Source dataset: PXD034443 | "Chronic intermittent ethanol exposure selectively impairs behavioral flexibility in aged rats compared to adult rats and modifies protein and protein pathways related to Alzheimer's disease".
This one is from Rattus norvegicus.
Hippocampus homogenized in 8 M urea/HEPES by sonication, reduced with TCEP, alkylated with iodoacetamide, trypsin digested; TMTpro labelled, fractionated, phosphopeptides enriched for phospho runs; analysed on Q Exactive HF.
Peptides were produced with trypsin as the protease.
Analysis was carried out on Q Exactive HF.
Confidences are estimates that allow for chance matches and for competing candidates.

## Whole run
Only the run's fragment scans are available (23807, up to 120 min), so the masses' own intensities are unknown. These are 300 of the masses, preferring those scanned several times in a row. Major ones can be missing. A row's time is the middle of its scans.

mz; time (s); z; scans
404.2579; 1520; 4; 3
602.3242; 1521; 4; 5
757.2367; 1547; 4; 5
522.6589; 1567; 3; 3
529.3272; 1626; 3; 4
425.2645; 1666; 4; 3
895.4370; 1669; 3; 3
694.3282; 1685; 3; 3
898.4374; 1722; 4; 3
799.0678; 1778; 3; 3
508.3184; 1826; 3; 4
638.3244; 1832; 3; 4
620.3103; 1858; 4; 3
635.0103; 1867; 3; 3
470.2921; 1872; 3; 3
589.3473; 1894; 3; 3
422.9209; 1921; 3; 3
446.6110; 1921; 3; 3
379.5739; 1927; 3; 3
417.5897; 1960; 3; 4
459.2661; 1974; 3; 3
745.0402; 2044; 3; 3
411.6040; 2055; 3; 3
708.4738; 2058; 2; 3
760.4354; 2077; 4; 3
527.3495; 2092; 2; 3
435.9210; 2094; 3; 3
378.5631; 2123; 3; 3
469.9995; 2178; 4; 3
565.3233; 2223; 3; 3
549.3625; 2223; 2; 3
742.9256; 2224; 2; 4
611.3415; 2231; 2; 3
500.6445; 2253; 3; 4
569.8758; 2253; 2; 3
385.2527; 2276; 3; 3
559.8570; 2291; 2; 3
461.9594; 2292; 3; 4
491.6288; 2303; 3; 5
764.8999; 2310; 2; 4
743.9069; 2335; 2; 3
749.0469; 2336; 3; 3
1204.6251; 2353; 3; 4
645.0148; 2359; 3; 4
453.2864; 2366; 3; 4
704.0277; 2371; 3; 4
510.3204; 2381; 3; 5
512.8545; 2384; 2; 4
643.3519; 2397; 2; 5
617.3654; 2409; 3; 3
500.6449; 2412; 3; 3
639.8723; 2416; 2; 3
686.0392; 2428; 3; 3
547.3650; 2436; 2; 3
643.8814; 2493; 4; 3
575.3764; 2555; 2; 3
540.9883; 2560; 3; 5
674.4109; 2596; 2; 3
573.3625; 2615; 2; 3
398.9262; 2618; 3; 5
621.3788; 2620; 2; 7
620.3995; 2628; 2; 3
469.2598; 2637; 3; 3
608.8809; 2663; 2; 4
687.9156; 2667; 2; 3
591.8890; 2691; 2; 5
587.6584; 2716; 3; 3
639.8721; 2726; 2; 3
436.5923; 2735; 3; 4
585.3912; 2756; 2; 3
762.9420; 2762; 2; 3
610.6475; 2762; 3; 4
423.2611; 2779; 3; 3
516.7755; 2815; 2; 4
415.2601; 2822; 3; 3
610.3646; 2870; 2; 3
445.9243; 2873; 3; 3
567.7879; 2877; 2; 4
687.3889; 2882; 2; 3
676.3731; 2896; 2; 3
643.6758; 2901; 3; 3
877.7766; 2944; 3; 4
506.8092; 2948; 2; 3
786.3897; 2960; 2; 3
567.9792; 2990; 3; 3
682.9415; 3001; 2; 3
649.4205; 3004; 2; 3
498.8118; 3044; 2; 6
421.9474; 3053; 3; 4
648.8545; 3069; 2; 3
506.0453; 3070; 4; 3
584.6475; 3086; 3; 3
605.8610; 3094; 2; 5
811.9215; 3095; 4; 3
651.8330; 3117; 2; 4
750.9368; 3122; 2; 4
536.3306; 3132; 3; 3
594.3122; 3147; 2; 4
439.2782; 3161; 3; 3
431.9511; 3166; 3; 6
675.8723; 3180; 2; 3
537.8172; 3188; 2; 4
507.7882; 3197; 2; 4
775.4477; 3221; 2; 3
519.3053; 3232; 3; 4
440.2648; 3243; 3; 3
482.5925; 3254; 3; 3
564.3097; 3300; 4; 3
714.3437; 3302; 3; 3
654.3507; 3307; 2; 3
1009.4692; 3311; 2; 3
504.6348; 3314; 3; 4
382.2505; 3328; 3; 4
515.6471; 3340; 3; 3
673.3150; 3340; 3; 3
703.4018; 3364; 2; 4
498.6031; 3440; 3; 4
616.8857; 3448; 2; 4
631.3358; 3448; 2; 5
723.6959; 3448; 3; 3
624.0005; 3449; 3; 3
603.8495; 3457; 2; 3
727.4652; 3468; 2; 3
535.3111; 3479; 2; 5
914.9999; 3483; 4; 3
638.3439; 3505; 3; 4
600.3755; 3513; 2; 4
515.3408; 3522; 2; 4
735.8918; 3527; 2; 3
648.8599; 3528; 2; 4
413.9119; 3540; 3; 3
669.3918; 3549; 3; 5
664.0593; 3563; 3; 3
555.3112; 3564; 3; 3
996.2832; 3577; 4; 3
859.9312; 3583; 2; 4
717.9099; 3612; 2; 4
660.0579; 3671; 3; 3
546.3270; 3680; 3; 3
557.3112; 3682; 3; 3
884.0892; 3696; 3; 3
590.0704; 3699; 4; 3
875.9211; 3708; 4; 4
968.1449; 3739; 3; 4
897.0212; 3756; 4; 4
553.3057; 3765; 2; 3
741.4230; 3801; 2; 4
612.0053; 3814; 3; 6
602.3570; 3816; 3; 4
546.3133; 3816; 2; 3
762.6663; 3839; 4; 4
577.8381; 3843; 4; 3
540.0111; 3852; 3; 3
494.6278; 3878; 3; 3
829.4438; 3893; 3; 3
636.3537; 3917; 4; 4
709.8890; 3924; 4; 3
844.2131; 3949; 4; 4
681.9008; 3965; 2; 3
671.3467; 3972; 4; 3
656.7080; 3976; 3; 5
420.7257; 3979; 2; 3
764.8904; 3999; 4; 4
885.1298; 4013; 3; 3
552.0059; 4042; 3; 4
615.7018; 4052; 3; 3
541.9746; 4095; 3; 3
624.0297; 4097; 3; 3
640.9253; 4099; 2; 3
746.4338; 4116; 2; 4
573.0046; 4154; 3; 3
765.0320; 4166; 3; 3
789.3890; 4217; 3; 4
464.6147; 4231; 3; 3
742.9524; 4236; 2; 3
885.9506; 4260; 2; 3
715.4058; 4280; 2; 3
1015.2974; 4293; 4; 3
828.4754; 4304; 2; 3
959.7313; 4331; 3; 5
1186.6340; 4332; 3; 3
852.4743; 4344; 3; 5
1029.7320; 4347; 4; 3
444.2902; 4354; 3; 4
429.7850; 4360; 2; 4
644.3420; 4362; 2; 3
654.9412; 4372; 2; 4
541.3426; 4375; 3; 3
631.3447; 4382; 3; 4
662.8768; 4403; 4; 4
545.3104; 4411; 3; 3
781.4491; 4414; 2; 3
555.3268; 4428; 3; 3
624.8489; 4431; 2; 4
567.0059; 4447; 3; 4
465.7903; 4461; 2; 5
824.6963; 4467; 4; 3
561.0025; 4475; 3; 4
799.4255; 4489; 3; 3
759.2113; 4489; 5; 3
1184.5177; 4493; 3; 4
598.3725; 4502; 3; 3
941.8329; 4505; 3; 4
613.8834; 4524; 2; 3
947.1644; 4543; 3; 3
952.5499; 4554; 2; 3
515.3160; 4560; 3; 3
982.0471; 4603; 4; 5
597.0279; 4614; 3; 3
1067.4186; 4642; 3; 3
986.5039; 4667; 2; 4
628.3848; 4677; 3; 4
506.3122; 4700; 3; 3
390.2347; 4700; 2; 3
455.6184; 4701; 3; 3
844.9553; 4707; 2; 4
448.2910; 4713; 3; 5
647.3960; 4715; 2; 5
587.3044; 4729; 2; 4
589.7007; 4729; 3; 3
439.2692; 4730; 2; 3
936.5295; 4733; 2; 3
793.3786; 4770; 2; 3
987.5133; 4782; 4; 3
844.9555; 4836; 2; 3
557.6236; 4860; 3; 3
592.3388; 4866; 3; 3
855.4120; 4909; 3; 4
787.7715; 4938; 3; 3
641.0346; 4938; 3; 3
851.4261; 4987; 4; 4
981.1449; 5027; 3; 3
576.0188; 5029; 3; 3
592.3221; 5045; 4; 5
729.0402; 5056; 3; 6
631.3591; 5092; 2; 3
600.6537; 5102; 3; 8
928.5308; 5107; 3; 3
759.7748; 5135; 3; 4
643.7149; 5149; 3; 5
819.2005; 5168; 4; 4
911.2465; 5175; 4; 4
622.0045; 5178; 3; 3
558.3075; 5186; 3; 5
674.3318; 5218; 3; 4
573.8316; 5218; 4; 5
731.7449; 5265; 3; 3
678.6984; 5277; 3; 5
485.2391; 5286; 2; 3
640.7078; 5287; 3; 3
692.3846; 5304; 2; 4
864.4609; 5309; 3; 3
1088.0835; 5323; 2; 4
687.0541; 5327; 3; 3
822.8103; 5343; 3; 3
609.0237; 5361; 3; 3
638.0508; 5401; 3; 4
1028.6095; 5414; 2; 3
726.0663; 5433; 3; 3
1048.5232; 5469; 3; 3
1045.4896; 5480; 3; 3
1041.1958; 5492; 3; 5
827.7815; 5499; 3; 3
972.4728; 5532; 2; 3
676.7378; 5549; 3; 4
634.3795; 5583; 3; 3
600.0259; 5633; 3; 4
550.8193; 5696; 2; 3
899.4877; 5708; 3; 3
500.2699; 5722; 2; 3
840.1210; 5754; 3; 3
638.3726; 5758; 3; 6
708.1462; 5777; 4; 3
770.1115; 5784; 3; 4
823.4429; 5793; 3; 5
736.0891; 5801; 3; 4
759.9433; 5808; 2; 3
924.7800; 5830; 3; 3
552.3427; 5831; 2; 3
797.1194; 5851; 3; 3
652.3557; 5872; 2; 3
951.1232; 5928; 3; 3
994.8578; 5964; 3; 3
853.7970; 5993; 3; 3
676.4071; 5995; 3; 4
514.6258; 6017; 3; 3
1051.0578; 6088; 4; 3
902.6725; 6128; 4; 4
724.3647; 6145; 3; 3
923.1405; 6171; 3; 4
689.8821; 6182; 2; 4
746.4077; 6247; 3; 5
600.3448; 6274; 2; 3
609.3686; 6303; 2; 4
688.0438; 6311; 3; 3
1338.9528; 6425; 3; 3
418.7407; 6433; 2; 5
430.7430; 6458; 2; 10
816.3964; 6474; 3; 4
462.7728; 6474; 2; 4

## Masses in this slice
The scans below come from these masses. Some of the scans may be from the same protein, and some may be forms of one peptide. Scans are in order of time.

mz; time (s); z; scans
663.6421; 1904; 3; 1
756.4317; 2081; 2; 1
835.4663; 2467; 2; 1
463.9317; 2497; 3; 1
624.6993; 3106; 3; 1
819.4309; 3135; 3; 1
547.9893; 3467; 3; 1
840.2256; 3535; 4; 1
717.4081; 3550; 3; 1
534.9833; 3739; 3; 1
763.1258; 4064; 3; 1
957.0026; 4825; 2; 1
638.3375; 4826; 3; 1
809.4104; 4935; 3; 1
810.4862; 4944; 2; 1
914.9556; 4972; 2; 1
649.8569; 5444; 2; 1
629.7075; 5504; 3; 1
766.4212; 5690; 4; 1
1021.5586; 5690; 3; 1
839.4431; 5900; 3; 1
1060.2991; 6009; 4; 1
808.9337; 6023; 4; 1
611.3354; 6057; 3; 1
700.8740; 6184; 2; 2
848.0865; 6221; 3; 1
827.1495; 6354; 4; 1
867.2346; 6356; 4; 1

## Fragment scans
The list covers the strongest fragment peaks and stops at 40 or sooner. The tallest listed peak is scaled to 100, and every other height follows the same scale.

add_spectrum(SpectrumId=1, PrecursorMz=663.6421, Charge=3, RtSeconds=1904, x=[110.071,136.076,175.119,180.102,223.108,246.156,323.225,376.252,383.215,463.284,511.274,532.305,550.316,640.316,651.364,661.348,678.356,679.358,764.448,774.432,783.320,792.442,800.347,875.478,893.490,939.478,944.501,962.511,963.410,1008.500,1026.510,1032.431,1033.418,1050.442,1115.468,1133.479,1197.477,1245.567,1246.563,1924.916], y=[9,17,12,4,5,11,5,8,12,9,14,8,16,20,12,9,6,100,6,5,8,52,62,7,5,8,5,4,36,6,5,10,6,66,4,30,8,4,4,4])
Putative IDs:
- (tmtpro)-ASSELM(ox)SYC(cam)EQHAR - almost certain
Fragment ions:
immonium H 110.071
immonium Y 136.076
y1 175.119
y2 246.156
b1 376.252
y3 383.215
b2 463.284
y4 511.274
b3-18 532.305
b3 550.316
y5 640.316
a4 651.364
b4-18 661.348
b4 679.358
a5 764.448
b5-18 774.432
y6-17 783.320
b5 792.442
y6 800.347
b6-64 875.478
b6 939.478
b7-64 962.511
y7 963.410
b7-18 1008.500
b7 1026.510
y8-18 1032.431
y8-17 1033.418
y8 1050.442
y9-64 1133.479
y9 1197.477
y10-64 1246.563

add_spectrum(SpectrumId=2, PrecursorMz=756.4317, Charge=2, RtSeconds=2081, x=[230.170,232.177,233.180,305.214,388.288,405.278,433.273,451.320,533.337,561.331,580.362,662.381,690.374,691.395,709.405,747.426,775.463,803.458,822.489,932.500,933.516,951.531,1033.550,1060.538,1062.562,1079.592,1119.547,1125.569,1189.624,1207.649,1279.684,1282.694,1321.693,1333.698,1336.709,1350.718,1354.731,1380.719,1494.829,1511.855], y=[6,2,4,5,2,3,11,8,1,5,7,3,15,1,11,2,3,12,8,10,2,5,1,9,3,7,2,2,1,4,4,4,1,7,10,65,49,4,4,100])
Putative IDs:
- (tmtpro)-QQEIEEK(tmtpro) - almost certain
Fragment ions:
tag ion 305.214
a1 405.278
b1 433.273
y1 451.320
a2 533.337
b2 561.331
y2 580.362
a3 662.381
b3 690.374
y3-18 691.395
y3 709.405
precursor-18^2 747.426
a4 775.463
b4 803.458
y4 822.489
b5 932.500
y5-18 933.516
y5 951.531
y6-17 1062.562
y6 1079.592
precursor 1511.855

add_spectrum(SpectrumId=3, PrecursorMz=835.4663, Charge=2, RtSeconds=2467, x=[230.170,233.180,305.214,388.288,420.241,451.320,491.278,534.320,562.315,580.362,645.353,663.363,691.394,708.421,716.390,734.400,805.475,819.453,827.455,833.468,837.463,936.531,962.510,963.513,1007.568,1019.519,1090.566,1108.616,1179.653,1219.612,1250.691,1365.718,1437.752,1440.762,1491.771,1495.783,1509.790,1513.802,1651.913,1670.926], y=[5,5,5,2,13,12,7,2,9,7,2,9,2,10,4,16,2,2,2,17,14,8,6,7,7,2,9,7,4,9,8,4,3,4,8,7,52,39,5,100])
Putative IDs:
- (tmtpro)-DAATAVEQEK(tmtpro) - almost certain
Fragment ions:
tag ion 305.214
b1 420.241
y1 451.320
b2 491.278
a3 534.320
b3 562.315
y2 580.362
b4-18 645.353
b4 663.363
y3-17 691.394
y3 708.421
b5-18 716.390
b5 734.400
a6 805.475
y4-18 819.453
b6 833.468
y4 837.463
y5 936.531
b7 962.510
b7 M+1 963.513
y6 1007.568
b8 1090.566
y7 1108.616
y8 1179.653
b9 1219.612
y9 1250.691

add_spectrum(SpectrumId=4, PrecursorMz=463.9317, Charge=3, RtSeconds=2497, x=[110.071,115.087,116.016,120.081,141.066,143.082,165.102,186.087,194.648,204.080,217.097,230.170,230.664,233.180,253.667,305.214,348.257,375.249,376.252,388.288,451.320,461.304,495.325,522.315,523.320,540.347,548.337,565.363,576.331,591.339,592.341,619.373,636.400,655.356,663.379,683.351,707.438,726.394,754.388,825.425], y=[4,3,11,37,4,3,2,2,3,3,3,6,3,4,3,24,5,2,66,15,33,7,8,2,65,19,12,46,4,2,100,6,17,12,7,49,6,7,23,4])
Putative IDs:
- (tmtpro)-AFC(cam)AANK(tmtpro) - almost certain
Fragment ions:
internal AA-28 115.087
immonium F 120.081
internal AA 143.082
internal AN 186.087
tag ion 305.214
a1 348.257
b1 376.252
y1 451.320
a2 495.325
b2 523.320
y2-17 548.337
y2 565.363
y3-17 619.373
y3 636.400
a3 655.356
b3 683.351
y4 707.438
a4 726.394
b4 754.388
b5 825.425

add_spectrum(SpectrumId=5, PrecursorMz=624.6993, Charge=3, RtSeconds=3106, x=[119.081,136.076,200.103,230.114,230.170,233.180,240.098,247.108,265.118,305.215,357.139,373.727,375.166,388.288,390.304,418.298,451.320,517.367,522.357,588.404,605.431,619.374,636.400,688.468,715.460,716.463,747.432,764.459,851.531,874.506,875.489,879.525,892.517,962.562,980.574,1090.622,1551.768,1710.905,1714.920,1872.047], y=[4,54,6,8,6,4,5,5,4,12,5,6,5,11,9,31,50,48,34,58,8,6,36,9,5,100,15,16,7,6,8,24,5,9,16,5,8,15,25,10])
Putative IDs:
- (tmtpro)-IVAQYTQQNAK(tmtpro) - almost certain
Fragment ions:
immonium Y 136.076
internal AQ 200.103
internal TQ 230.114
internal YT-18 247.108
internal YT 265.118
tag ion 305.215
a1 390.304
b1 418.298
y1 451.320
b2 517.367
y2 522.357
b3 588.404
y3-17 619.374
y3 636.400
a4 688.468
b4 716.463
y4-17 747.432
y4 764.459
a5 851.531
y5-17 875.489
b5 879.525
y5 892.517
b6-18 962.562
b6 980.574
b7-18 1090.622

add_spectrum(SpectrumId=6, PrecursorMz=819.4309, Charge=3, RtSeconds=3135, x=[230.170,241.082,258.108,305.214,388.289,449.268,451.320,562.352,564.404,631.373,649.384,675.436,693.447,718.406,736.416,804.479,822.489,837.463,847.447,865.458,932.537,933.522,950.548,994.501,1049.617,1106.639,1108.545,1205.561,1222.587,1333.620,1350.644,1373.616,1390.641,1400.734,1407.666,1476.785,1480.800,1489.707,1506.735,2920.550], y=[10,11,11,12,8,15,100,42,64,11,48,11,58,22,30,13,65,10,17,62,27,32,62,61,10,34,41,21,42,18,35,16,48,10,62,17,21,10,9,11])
Putative IDs:
- (tmtpro)-GSLSSEENNQGVQEELK(tmtpro) - almost certain
Fragment ions:
internal QE 258.108
tag ion 305.214
b2 449.268
y1 451.320
b3 562.352
y2 564.404
b4-18 631.373
b4 649.384
y3-18 675.436
y3 693.447
b5-18 718.406
b5 736.416
y4-18 804.479
y4 822.489
a6 837.463
b6-18 847.447
b6 865.458
y5-18 932.537
y5-17 933.522
y5 950.548
b7 994.501
y6 1049.617
y7 1106.639
b8 1108.545
b9-17 1205.561
b9 1222.587
b10-17 1333.620
b10 1350.644
b11-17 1390.641
b11 1407.666
b12-17 1489.707
b12 1506.735

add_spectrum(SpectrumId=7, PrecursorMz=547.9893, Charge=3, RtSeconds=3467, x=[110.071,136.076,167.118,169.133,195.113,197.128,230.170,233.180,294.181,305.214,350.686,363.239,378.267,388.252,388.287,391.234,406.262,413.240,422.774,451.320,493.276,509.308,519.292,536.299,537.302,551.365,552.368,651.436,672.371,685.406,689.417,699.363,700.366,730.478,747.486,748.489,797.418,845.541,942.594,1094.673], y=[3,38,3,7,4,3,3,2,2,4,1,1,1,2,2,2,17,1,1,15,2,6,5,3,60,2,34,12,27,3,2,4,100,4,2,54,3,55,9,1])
Putative IDs:
- (tmtpro)-TMYPPPVTK(tmtpro) - almost certain
Fragment ions:
immonium Y 136.076
internal PP-28 167.118
internal PV-28 169.133
internal PP 195.113
internal PV 197.128
internal PPV 294.181
tag ion 305.214
a1 378.267
internal PPPV 391.234
b1 406.262
y1 451.320
a2 509.308
b2-18 519.292
b2 537.302
y2 552.368
y3 651.436
a3 672.371
b3 700.366
y4-18 730.478
y4 748.489
b4 797.418
y5 845.541
y6 942.594

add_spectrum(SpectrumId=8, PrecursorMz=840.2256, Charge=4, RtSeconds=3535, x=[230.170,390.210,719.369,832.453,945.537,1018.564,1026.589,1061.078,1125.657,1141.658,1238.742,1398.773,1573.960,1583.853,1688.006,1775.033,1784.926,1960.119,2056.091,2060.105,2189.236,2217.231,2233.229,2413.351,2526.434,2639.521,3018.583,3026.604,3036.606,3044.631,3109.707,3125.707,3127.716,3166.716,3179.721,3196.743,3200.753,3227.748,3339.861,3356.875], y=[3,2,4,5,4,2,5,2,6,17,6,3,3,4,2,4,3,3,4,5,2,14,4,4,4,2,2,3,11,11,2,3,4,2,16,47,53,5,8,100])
Putative IDs:
- (tmtpro)-K(tmtpro)C(cam)EVLC(cam)GQSNK(tmtpro)PVILTVEQSR - almost certain
Fragment ions:
y3 390.210
y6 719.369
y7 832.453
y8 945.537
b3 1026.589
b4 1125.657
y10 1141.658
b5 1238.742
b6 1398.773
y11 1573.960
b8 1583.853
y12 1688.006
y13 1775.033
b10 1784.926
y15 1960.119
a11 2189.236
b11 2217.231
y17 2233.229
b13 2413.351
b14 2526.434
b15 2639.521
b20-17 3166.716

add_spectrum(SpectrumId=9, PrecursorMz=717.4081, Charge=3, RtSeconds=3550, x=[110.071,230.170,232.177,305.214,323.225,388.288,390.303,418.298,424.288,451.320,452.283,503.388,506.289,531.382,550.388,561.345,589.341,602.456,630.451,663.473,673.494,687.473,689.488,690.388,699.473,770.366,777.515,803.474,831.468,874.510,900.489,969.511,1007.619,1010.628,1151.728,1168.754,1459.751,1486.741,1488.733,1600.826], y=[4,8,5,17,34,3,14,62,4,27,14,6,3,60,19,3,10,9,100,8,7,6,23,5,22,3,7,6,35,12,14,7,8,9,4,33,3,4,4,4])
Putative IDs: unidentified

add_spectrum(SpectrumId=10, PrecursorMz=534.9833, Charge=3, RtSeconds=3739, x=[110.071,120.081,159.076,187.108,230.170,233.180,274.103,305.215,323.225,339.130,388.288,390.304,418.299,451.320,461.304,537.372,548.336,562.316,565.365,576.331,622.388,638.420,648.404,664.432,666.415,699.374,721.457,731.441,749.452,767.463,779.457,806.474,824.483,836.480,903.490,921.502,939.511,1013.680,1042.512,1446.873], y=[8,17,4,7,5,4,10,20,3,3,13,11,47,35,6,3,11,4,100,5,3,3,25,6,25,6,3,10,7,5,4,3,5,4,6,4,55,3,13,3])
Putative IDs:
- (tmtpro)-IFTTGDVNK(tmtpro) - almost certain
Fragment ions:
immonium F 120.081
internal TG 159.076
internal TGD 274.103
tag ion 305.215
a1 390.304
b1 418.299
y1 451.320
a2 537.372
y2-17 548.336
b2 565.365
a3 638.420
b3-18 648.404
y3 664.432
b3 666.415
b4-18 749.452
b4 767.463
y4 779.457
b5-18 806.474
b5 824.483
y5 836.480
b6-18 921.502
b6 939.511

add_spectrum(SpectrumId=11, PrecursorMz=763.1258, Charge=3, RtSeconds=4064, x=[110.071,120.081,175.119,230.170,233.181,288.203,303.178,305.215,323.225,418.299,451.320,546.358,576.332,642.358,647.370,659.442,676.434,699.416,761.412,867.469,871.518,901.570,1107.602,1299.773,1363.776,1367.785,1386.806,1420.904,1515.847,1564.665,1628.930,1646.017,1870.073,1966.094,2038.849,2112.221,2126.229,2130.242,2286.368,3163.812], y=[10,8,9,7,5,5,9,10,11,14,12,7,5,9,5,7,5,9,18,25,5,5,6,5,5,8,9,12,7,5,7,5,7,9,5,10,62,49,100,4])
Putative IDs:
- (tmtpro)-LQILESK(tmtpro)PQPLEQR - almost certain
Fragment ions:
y1 175.119
y2 303.178
tag ion 305.215
b1 418.299
b2 546.358
y5 642.358
b3 659.442
y7 867.469
y12^2 871.518
b5 901.570
y8 1299.773
y9 1386.806
b7 1420.904
y10 1515.847
y11 1628.930
b9 1646.017
y13 1870.073

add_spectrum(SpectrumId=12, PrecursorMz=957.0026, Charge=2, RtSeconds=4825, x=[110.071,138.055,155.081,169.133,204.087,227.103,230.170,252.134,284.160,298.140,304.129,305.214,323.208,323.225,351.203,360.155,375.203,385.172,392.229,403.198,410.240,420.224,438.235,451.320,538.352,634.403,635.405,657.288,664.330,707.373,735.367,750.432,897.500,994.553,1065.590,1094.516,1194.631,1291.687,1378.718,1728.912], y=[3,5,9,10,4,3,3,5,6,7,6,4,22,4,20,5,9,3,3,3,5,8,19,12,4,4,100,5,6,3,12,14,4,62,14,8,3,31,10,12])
Putative IDs:
- (ac)-AAPGPVSPEAPFDPSK(tmtpro) - highly likely
Fragment ions:
internal PG 155.081
internal PE 227.103
internal PGP 252.134
internal PVS 284.160
internal PEA 298.140
tag ion 305.214
internal PGPV 351.203
internal PFD 360.155
internal SPEA 385.172
internal PGPVS 438.235
y1 451.320
y2 538.352
y3 635.405
internal PEAPFD 657.288
y4 750.432
y5 897.500
y6 994.553
y7 1065.590
y8 1194.631
y9 1291.687
y10 1378.718
y14 1728.912

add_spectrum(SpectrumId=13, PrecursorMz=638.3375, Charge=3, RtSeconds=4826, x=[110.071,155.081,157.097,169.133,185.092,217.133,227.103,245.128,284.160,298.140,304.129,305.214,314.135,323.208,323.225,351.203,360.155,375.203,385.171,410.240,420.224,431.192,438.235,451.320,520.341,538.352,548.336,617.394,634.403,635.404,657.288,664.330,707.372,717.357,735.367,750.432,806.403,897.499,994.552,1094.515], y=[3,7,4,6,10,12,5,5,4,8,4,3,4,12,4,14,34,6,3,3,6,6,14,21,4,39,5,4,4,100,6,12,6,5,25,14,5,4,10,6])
Same neutral mass as scan 12, in a different charge state and at about the same time. Recurring here: scan 12's y1, y2, y3, y4, y5 and y6.
Putative IDs:
- (ac)-AAPGPVSPEAPFDPSK(tmtpro) - highly likely
Fragment ions:
internal PG 155.081
a2 157.097
b2 185.092
internal PF-28 217.133
internal PE 227.103
internal PF 245.128
internal PVS 284.160
internal PEA 298.140
tag ion 305.214
internal SPE 314.135
internal PGPV 351.203
internal PFD 360.155
internal SPEA 385.171
internal APFD 431.192
internal PGPVS 438.235
y1 451.320
y2-18 520.341
y2 538.352
y3-18 617.394
y3 635.404
internal PEAPFD 657.288
y4 750.432
y5 897.499
y6 994.552

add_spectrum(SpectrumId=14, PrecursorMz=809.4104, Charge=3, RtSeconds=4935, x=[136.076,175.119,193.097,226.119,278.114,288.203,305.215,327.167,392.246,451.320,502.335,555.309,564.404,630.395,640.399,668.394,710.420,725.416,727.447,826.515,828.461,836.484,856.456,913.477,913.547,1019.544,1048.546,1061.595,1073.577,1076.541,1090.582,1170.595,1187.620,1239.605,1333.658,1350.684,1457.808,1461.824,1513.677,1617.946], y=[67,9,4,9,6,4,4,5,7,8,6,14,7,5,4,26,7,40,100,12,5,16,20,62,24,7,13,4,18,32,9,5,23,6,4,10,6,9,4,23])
Putative IDs:
- (tmtpro)-SYIGMGYYNC(cam)SVPQTILR - almost certain
Fragment ions:
immonium Y 136.076
y1 175.119
internal PQ 226.119
internal YN 278.114
y2 288.203
tag ion 305.215
internal PQT 327.167
b1 392.246
y4 502.335
b2 555.309
y5 630.395
a3 640.399
b3 668.394
y6-17 710.420
b4 725.416
y6 727.447
y7 826.515
a5 828.461
b5 856.456
b6 913.477
y8 913.547
a7 1048.546
y9 1073.577
b7 1076.541
y10-17 1170.595
y10 1187.620
b8 1239.605
y11-17 1333.658
y11 1350.684
b10 1513.677

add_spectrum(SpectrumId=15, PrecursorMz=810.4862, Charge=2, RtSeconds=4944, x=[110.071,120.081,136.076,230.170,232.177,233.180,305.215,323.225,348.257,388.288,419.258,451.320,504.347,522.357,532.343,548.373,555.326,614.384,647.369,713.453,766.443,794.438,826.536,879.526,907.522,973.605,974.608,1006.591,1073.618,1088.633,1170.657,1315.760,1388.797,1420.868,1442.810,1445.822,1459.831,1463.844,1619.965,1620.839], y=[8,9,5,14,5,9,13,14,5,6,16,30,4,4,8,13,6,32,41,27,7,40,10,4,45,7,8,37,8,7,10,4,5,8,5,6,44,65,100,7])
Putative IDs:
- (tmtpro)-NLDFIVYK(tmtpro) - almost certain
Fragment ions:
immonium F 120.081
immonium Y 136.076
tag ion 305.215
b1 419.258
y1 451.320
a2 504.347
b2 532.343
y2 614.384
b3 647.369
y3 713.453
a4 766.443
b4 794.438
y4 826.536
a5 879.526
b5 907.522
y5 973.605
b6 1006.591
y6 1088.633
precursor 1619.965

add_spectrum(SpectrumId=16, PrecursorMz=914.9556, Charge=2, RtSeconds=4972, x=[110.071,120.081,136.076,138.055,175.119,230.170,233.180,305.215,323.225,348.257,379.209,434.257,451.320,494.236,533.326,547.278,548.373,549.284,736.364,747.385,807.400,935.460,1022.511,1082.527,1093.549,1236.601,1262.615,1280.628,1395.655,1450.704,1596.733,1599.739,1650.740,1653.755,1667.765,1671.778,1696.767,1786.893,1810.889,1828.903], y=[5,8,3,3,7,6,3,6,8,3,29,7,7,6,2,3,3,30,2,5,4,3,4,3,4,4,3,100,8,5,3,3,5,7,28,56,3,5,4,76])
Putative IDs:
- (tmtpro)-EDPTFQALEDFGR - almost certain
Fragment ions:
immonium F 120.081
y1 175.119
tag ion 305.215
y3 379.209
b1 434.257
y4 494.236
b2 549.284
y6 736.364
b4 747.385
y7 807.400
y8 935.460
b6 1022.511
y9 1082.527
b7 1093.549
y11-18 1262.615
y11 1280.628
y12 1395.655
b10 1450.704
precursor 1828.903

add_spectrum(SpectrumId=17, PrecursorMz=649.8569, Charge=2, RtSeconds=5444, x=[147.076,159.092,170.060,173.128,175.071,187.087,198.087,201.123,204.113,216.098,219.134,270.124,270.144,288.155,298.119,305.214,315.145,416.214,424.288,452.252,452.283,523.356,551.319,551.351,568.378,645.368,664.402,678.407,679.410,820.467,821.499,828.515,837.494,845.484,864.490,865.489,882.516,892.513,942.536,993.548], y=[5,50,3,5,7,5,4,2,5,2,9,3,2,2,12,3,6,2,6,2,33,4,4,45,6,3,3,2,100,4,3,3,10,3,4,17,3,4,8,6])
Putative IDs:
- (tmtpro)-FVQWQSSI - almost certain
Fragment ions:
internal SS-28 147.076
immonium W 159.092
internal SS 175.071
internal QS-18 198.087
y2-18 201.123
internal QS 216.098
y2 219.134
y3-18 288.155
tag ion 305.214
internal QW 315.145
y4-18 416.214
a1 424.288
b1 452.283
a2 523.356
b2 551.351
b3 679.410
a4 837.494
b4 865.489
b5 993.548

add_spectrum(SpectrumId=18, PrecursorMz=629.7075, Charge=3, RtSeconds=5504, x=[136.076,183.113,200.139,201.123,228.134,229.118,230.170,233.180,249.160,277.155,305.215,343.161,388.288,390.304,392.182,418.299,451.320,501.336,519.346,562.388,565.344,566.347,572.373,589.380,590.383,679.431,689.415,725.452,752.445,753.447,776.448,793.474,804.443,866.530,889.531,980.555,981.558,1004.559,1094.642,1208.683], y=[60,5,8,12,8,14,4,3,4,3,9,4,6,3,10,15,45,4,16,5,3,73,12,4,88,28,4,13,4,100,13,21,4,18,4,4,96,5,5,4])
Putative IDs:
- (tmtpro)-LTAYLDLNLDK(tmtpro) - almost certain
Fragment ions:
immonium Y 136.076
internal LN-28 200.139
internal LD-28 201.123
internal LN 228.134
internal LD 229.118
internal YL-28 249.160
internal YL 277.155
tag ion 305.215
internal DLN 343.161
a1 390.304
internal YLD 392.182
b1 418.299
y1 451.320
b2-18 501.336
b2 519.346
a3 562.388
y2 566.347
b3-18 572.373
b3 590.383
y3 679.431
a4 725.452
b4 753.447
y4-17 776.448
y4 793.474
b5 866.530
y5-17 889.531
b6 981.558
y6-17 1004.559
b7 1094.642
b8 1208.683

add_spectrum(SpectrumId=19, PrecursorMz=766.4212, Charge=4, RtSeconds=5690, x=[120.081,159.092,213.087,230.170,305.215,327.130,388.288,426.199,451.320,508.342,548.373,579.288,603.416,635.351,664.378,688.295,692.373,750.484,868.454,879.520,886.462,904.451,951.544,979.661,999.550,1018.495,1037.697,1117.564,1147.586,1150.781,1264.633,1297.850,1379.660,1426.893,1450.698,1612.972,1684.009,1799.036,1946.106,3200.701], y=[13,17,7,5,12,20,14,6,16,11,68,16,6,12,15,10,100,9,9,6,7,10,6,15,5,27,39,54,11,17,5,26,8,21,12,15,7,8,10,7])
Putative IDs:
- (tmtpro)-C(cam)GGLPDNVFDAWEFLGK(tmtpro)PK(tmtpro) - almost certain
Fragment ions:
immonium F 120.081
immonium W 159.092
internal PD 213.087
tag ion 305.215
internal PDN 327.130
internal PDNV 426.199
y1 451.320
y2 548.373
b3 579.288
internal LGK(tmtpro) 603.416
a4 664.378
internal PDNVFD 688.295
b4 692.373
internal FLGK(tmtpro) 750.484
b6 904.451
b7 1018.495
y4 1037.697
b8 1117.564
y5 1150.781
b9 1264.633
y6 1297.850
b10 1379.660
y7 1426.893
b11 1450.698
y8 1612.972
y9 1684.009
y10 1799.036
y11 1946.106

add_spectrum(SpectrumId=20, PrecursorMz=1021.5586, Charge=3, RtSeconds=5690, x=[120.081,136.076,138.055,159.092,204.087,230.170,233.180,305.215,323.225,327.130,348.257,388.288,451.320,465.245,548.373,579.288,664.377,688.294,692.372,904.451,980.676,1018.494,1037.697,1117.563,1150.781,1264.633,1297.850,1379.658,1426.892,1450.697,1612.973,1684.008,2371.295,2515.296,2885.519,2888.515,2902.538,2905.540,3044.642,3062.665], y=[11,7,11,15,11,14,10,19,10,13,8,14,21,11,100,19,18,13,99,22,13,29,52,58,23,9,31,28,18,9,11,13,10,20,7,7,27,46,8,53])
Same neutral mass as scan 19, in a different charge state and at about the same time. Shared peaks include that scan's y1, y2, y4, y5, y6, y7, y8 and y9.
Putative IDs:
- (tmtpro)-C(cam)GGLPDNVFDAWEFLGK(tmtpro)PK(tmtpro) - almost certain
Fragment ions:
immonium F 120.081
immonium W 159.092
tag ion 305.215
internal PDN 327.130
y1 451.320
b1 465.245
y2 548.373
b3 579.288
a4 664.377
internal PDNVFD 688.294
b4 692.372
b6 904.451
y3 980.676
b7 1018.494
y4 1037.697
b8 1117.563
y5 1150.781
b9 1264.633
y6 1297.850
b10 1379.658
y7 1426.892
b11 1450.697
y8 1612.973
y9 1684.008
y15 2371.295
b17 2515.296
precursor 3062.665

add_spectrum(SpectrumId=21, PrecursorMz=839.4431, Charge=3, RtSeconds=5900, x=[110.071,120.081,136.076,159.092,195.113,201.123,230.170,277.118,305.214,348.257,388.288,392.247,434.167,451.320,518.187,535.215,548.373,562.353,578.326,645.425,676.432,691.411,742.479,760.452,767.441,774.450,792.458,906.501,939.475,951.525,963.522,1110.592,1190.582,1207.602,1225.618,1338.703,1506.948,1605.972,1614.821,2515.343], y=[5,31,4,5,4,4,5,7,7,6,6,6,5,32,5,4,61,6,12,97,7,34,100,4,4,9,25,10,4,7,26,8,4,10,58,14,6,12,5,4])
Putative IDs:
- (tmtpro)-SWLTNGFDIFEC(cam)PPPK(tmtpro) - almost certain
Fragment ions:
immonium F 120.081
immonium W 159.092
internal PP 195.113
internal FE 277.118
tag ion 305.214
b1 392.247
internal NGFD 434.167
y1 451.320
y2 548.373
b2 578.326
y3 645.425
b3 691.411
y4 742.479
b4-18 774.450
b4 792.458
b5 906.501
b6 963.522
b7 1110.592
b8-18 1207.602
b8 1225.618
b9 1338.703
b11 1614.821

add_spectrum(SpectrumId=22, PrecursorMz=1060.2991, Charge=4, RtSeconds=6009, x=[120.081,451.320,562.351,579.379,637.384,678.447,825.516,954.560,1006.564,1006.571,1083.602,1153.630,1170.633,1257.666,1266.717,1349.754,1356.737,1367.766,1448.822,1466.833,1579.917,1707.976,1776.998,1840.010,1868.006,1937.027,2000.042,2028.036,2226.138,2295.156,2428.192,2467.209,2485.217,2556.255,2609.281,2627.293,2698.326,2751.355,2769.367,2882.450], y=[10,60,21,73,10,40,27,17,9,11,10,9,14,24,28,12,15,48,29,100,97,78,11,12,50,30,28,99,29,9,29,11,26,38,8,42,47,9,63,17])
Putative IDs:
- (tmtpro)-SRPVFDFLTVLQC(cam)C(cam)PTSDGAAAAIVSSEEFVQK(tmtpro) - almost certain
Fragment ions:
immonium F 120.081
y1 451.320
y2-17 562.351
y2 579.379
y3 678.447
y4 825.516
y5 954.560
b6 1006.564
y6 1083.602
b7 1153.630
y7 1170.633
y8 1257.666
b8 1266.717
b9-18 1349.754
y9 1356.737
b9 1367.766
b10-18 1448.822
b10 1466.833
b11 1579.917
b12 1707.976
a13 1840.010
b13 1868.006
a14 2000.042
b14 2028.036
b16 2226.138
b17-18 2295.156
b18 2428.192
b19-18 2467.209
b19 2485.217
b20 2556.255
b21-18 2609.281
b21 2627.293
b22 2698.326
b23-18 2751.355
b23 2769.367
b24 2882.450

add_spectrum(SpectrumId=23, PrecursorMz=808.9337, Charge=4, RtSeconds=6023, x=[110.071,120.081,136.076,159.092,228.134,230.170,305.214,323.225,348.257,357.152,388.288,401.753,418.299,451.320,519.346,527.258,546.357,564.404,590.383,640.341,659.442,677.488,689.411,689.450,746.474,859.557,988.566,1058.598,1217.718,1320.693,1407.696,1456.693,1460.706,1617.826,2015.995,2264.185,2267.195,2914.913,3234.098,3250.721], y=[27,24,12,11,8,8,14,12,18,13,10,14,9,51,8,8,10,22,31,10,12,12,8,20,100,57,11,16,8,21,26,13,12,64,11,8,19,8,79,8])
Putative IDs:
- (tmtpro)-TLAVGLINMAEVMQHPNEGALVLGLHSN - highly likely
Fragment ions:
immonium H 110.071
internal AVG 228.134
tag ion 305.214
y3 357.152
b2 519.346
y5 527.258
b3 590.383
y6 640.341
b4 689.450
b5 746.474
b6 859.557
b9 1217.718
y13 1320.693
y19 2015.995

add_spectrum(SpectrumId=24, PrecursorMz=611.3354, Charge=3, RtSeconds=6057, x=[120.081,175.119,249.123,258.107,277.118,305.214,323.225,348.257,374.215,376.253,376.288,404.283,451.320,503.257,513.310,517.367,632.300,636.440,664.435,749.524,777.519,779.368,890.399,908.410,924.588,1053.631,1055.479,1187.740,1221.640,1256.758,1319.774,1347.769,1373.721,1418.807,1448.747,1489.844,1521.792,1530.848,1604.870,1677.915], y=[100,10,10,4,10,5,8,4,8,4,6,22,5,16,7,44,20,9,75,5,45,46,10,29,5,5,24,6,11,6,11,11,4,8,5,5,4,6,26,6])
Putative IDs:
- (tmtpro)-VLFLFEFEEQAR - almost certain
Fragment ions:
immonium F 120.081
y1 175.119
internal FE-28 249.123
internal EQ 258.107
internal FE 277.118
tag ion 305.214
y3 374.215
a1 376.288
b1 404.283
y4 503.257
b2 517.367
y5 632.300
a3 636.440
b3 664.435
a4 749.524
b4 777.519
y6 779.368
y7-18 890.399
y7 908.410
b5 924.588
b6 1053.631
y8 1055.479

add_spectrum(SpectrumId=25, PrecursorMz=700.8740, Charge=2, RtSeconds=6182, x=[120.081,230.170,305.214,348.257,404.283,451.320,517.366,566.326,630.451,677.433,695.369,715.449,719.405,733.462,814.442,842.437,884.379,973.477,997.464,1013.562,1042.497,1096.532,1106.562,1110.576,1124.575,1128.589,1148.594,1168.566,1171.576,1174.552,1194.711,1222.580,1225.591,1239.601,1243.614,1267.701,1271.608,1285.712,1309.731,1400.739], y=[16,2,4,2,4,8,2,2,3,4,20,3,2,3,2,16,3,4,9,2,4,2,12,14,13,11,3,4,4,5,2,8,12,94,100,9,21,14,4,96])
Putative IDs:
- (tmtpro)-VLLILC(cam)GGDD with a sodium ion in place of a proton (+21.982 Da) (unlocalised) - about even
Fragment ions:
tag ion 305.214
b1 404.283
b2 517.366
b3 630.451
y8 884.379
y9 997.464
b9 1267.701
precursor 1400.739

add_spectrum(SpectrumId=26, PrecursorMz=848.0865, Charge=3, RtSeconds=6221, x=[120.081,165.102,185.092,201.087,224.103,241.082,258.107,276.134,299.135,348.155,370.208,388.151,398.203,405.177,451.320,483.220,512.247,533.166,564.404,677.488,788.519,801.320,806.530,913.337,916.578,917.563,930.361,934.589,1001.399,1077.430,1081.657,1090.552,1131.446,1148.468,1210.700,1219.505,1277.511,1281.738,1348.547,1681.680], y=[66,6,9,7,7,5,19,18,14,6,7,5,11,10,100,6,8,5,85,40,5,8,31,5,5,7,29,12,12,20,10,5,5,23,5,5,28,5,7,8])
Putative IDs:
- (ac)-AAPSGGVNC(cam)EEFAEFQELLK(tmtpro) - almost certain
Fragment ions:
immonium F 120.081
b2 185.092
internal AE 201.087
internal QE 258.107
internal FQ 276.134
internal PSGG 299.135
internal EFA 348.155
internal PSGGV 398.203
internal EFQ 405.177
y1 451.320
b6 483.220
internal PSGGVN 512.247
internal NC(cam)EE 533.166
y2 564.404
y3 677.488
y4-18 788.519
y4 806.530
y5-18 916.578
y5-17 917.563
y5 934.589
y6 1081.657
y7 1210.700
y8 1281.738

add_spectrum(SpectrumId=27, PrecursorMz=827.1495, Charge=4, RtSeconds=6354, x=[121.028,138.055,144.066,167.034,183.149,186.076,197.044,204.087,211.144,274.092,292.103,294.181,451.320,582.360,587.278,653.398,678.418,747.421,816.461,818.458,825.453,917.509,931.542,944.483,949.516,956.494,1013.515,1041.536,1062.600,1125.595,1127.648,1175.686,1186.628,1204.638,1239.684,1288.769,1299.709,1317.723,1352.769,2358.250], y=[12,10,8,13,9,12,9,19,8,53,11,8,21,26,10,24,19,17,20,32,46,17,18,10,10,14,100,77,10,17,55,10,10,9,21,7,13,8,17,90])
Putative IDs: no confident match

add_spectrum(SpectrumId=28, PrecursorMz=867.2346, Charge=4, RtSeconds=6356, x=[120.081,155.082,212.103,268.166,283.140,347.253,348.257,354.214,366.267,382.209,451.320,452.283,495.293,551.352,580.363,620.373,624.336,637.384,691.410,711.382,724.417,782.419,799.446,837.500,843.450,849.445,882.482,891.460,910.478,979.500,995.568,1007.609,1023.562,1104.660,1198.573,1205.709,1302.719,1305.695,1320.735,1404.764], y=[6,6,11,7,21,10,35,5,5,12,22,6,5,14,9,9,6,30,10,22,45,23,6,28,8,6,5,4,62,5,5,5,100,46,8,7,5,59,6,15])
Putative IDs:
- (tmtpro)-FVC(cam)AQLPNAVLESISVIDTPGILSGEK(tmtpro) - almost certain
Fragment ions:
immonium F 120.081
internal PG 155.082
internal PN 212.103
internal PGI 268.166
internal PNA 283.140
internal PNAV 382.209
y1 451.320
b1 452.283
internal PNAVL 495.293
b2 551.352
y2 580.363
internal PNAVLE 624.336
y3 637.384
b3 711.382
y4 724.417
b4 782.419
y5 837.500
a5 882.482
b5 910.478
a6 995.568
y7 1007.609
b6 1023.562
y8 1104.660
y9 1205.709
y10-18 1302.719
b9 1305.695
y10 1320.735
b10 1404.764

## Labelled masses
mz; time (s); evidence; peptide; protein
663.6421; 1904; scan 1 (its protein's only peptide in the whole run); (tmtpro)-ASSELM(ox)SYC(cam)EQHAR; Gng7 (rests on one peptide)
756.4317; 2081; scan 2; (tmtpro)-QQEIEEK(tmtpro); Arglu1
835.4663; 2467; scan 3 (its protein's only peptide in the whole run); (tmtpro)-DAATAVEQEK(tmtpro); Bag2 (rests on one peptide)
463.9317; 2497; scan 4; (tmtpro)-AFC(cam)AANK(tmtpro); Acap2
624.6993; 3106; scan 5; (tmtpro)-IVAQYTQQNAK(tmtpro); Skic3
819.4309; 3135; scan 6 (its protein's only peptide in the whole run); (tmtpro)-GSLSSEENNQGVQEELK(tmtpro); Myrip (rests on one peptide)
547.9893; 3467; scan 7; (tmtpro)-TMYPPPVTK(tmtpro); Elp1
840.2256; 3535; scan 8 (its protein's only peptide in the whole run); (tmtpro)-K(tmtpro)C(cam)EVLC(cam)GQSNK(tmtpro)PVILTVEQSR; Tm9sf4 (rests on one peptide)
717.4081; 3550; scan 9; no label; -
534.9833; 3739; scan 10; (tmtpro)-IFTTGDVNK(tmtpro); Slc25a24
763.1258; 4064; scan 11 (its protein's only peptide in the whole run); (tmtpro)-LQILESK(tmtpro)PQPLEQR; Acbd4 (rests on one peptide)
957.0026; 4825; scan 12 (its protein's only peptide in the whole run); (ac)-AAPGPVSPEAPFDPSK(tmtpro); Higd2a (rests on one peptide)
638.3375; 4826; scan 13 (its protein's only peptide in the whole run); (ac)-AAPGPVSPEAPFDPSK(tmtpro); Higd2a (rests on one peptide)
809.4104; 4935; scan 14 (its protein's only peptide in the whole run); (tmtpro)-SYIGMGYYNC(cam)SVPQTILR; Gldc (rests on one peptide)
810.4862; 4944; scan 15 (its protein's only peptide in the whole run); (tmtpro)-NLDFIVYK(tmtpro); Chat (rests on one peptide)
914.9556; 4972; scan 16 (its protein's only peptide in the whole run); (tmtpro)-EDPTFQALEDFGR; Spta1 (rests on one peptide)
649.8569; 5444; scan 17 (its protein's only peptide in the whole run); (tmtpro)-FVQWQSSI; Ttyh1 (rests on one peptide)
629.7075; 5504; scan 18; (tmtpro)-LTAYLDLNLDK(tmtpro); Itm2b
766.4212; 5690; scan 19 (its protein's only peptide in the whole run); (tmtpro)-C(cam)GGLPDNVFDAWEFLGK(tmtpro)PK(tmtpro); Tdp2 (rests on one peptide)
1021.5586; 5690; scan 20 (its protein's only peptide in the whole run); (tmtpro)-C(cam)GGLPDNVFDAWEFLGK(tmtpro)PK(tmtpro); Tdp2 (rests on one peptide)
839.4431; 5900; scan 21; (tmtpro)-SWLTNGFDIFEC(cam)PPPK(tmtpro); Coro2a
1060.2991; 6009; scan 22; (tmtpro)-SRPVFDFLTVLQC(cam)C(cam)PTSDGAAAAIVSSEEFVQK(tmtpro); Scp2
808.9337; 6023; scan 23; (tmtpro)-TLAVGLINMAEVMQHPNEGALVLGLHSN; Pacs1
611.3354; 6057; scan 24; (tmtpro)-VLFLFEFEEQAR; Elp1
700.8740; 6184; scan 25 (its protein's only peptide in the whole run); (tmtpro)-VLLILC(cam)GGDD with a sodium ion in place of a proton (+21.982 Da) (unlocalised) (only a guess); Anxa4, if the peptide is right (rests on one peptide)
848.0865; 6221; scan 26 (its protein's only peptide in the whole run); (ac)-AAPSGGVNC(cam)EEFAEFQELLK(tmtpro); Protein MIX23 (A6IRE1) (rests on one peptide)
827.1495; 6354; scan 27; no label; -
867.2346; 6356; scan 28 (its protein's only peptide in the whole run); (tmtpro)-FVC(cam)AQLPNAVLESISVIDTPGILSGEK(tmtpro); Ehd3 (rests on one peptide)

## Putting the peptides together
- Scans 7 and 24: 2 peptides of Elongator complex protein 1 (Elp1, Q8VHU4). These scans cover residues 794-802 and 1241-1252 of its 1331 residues.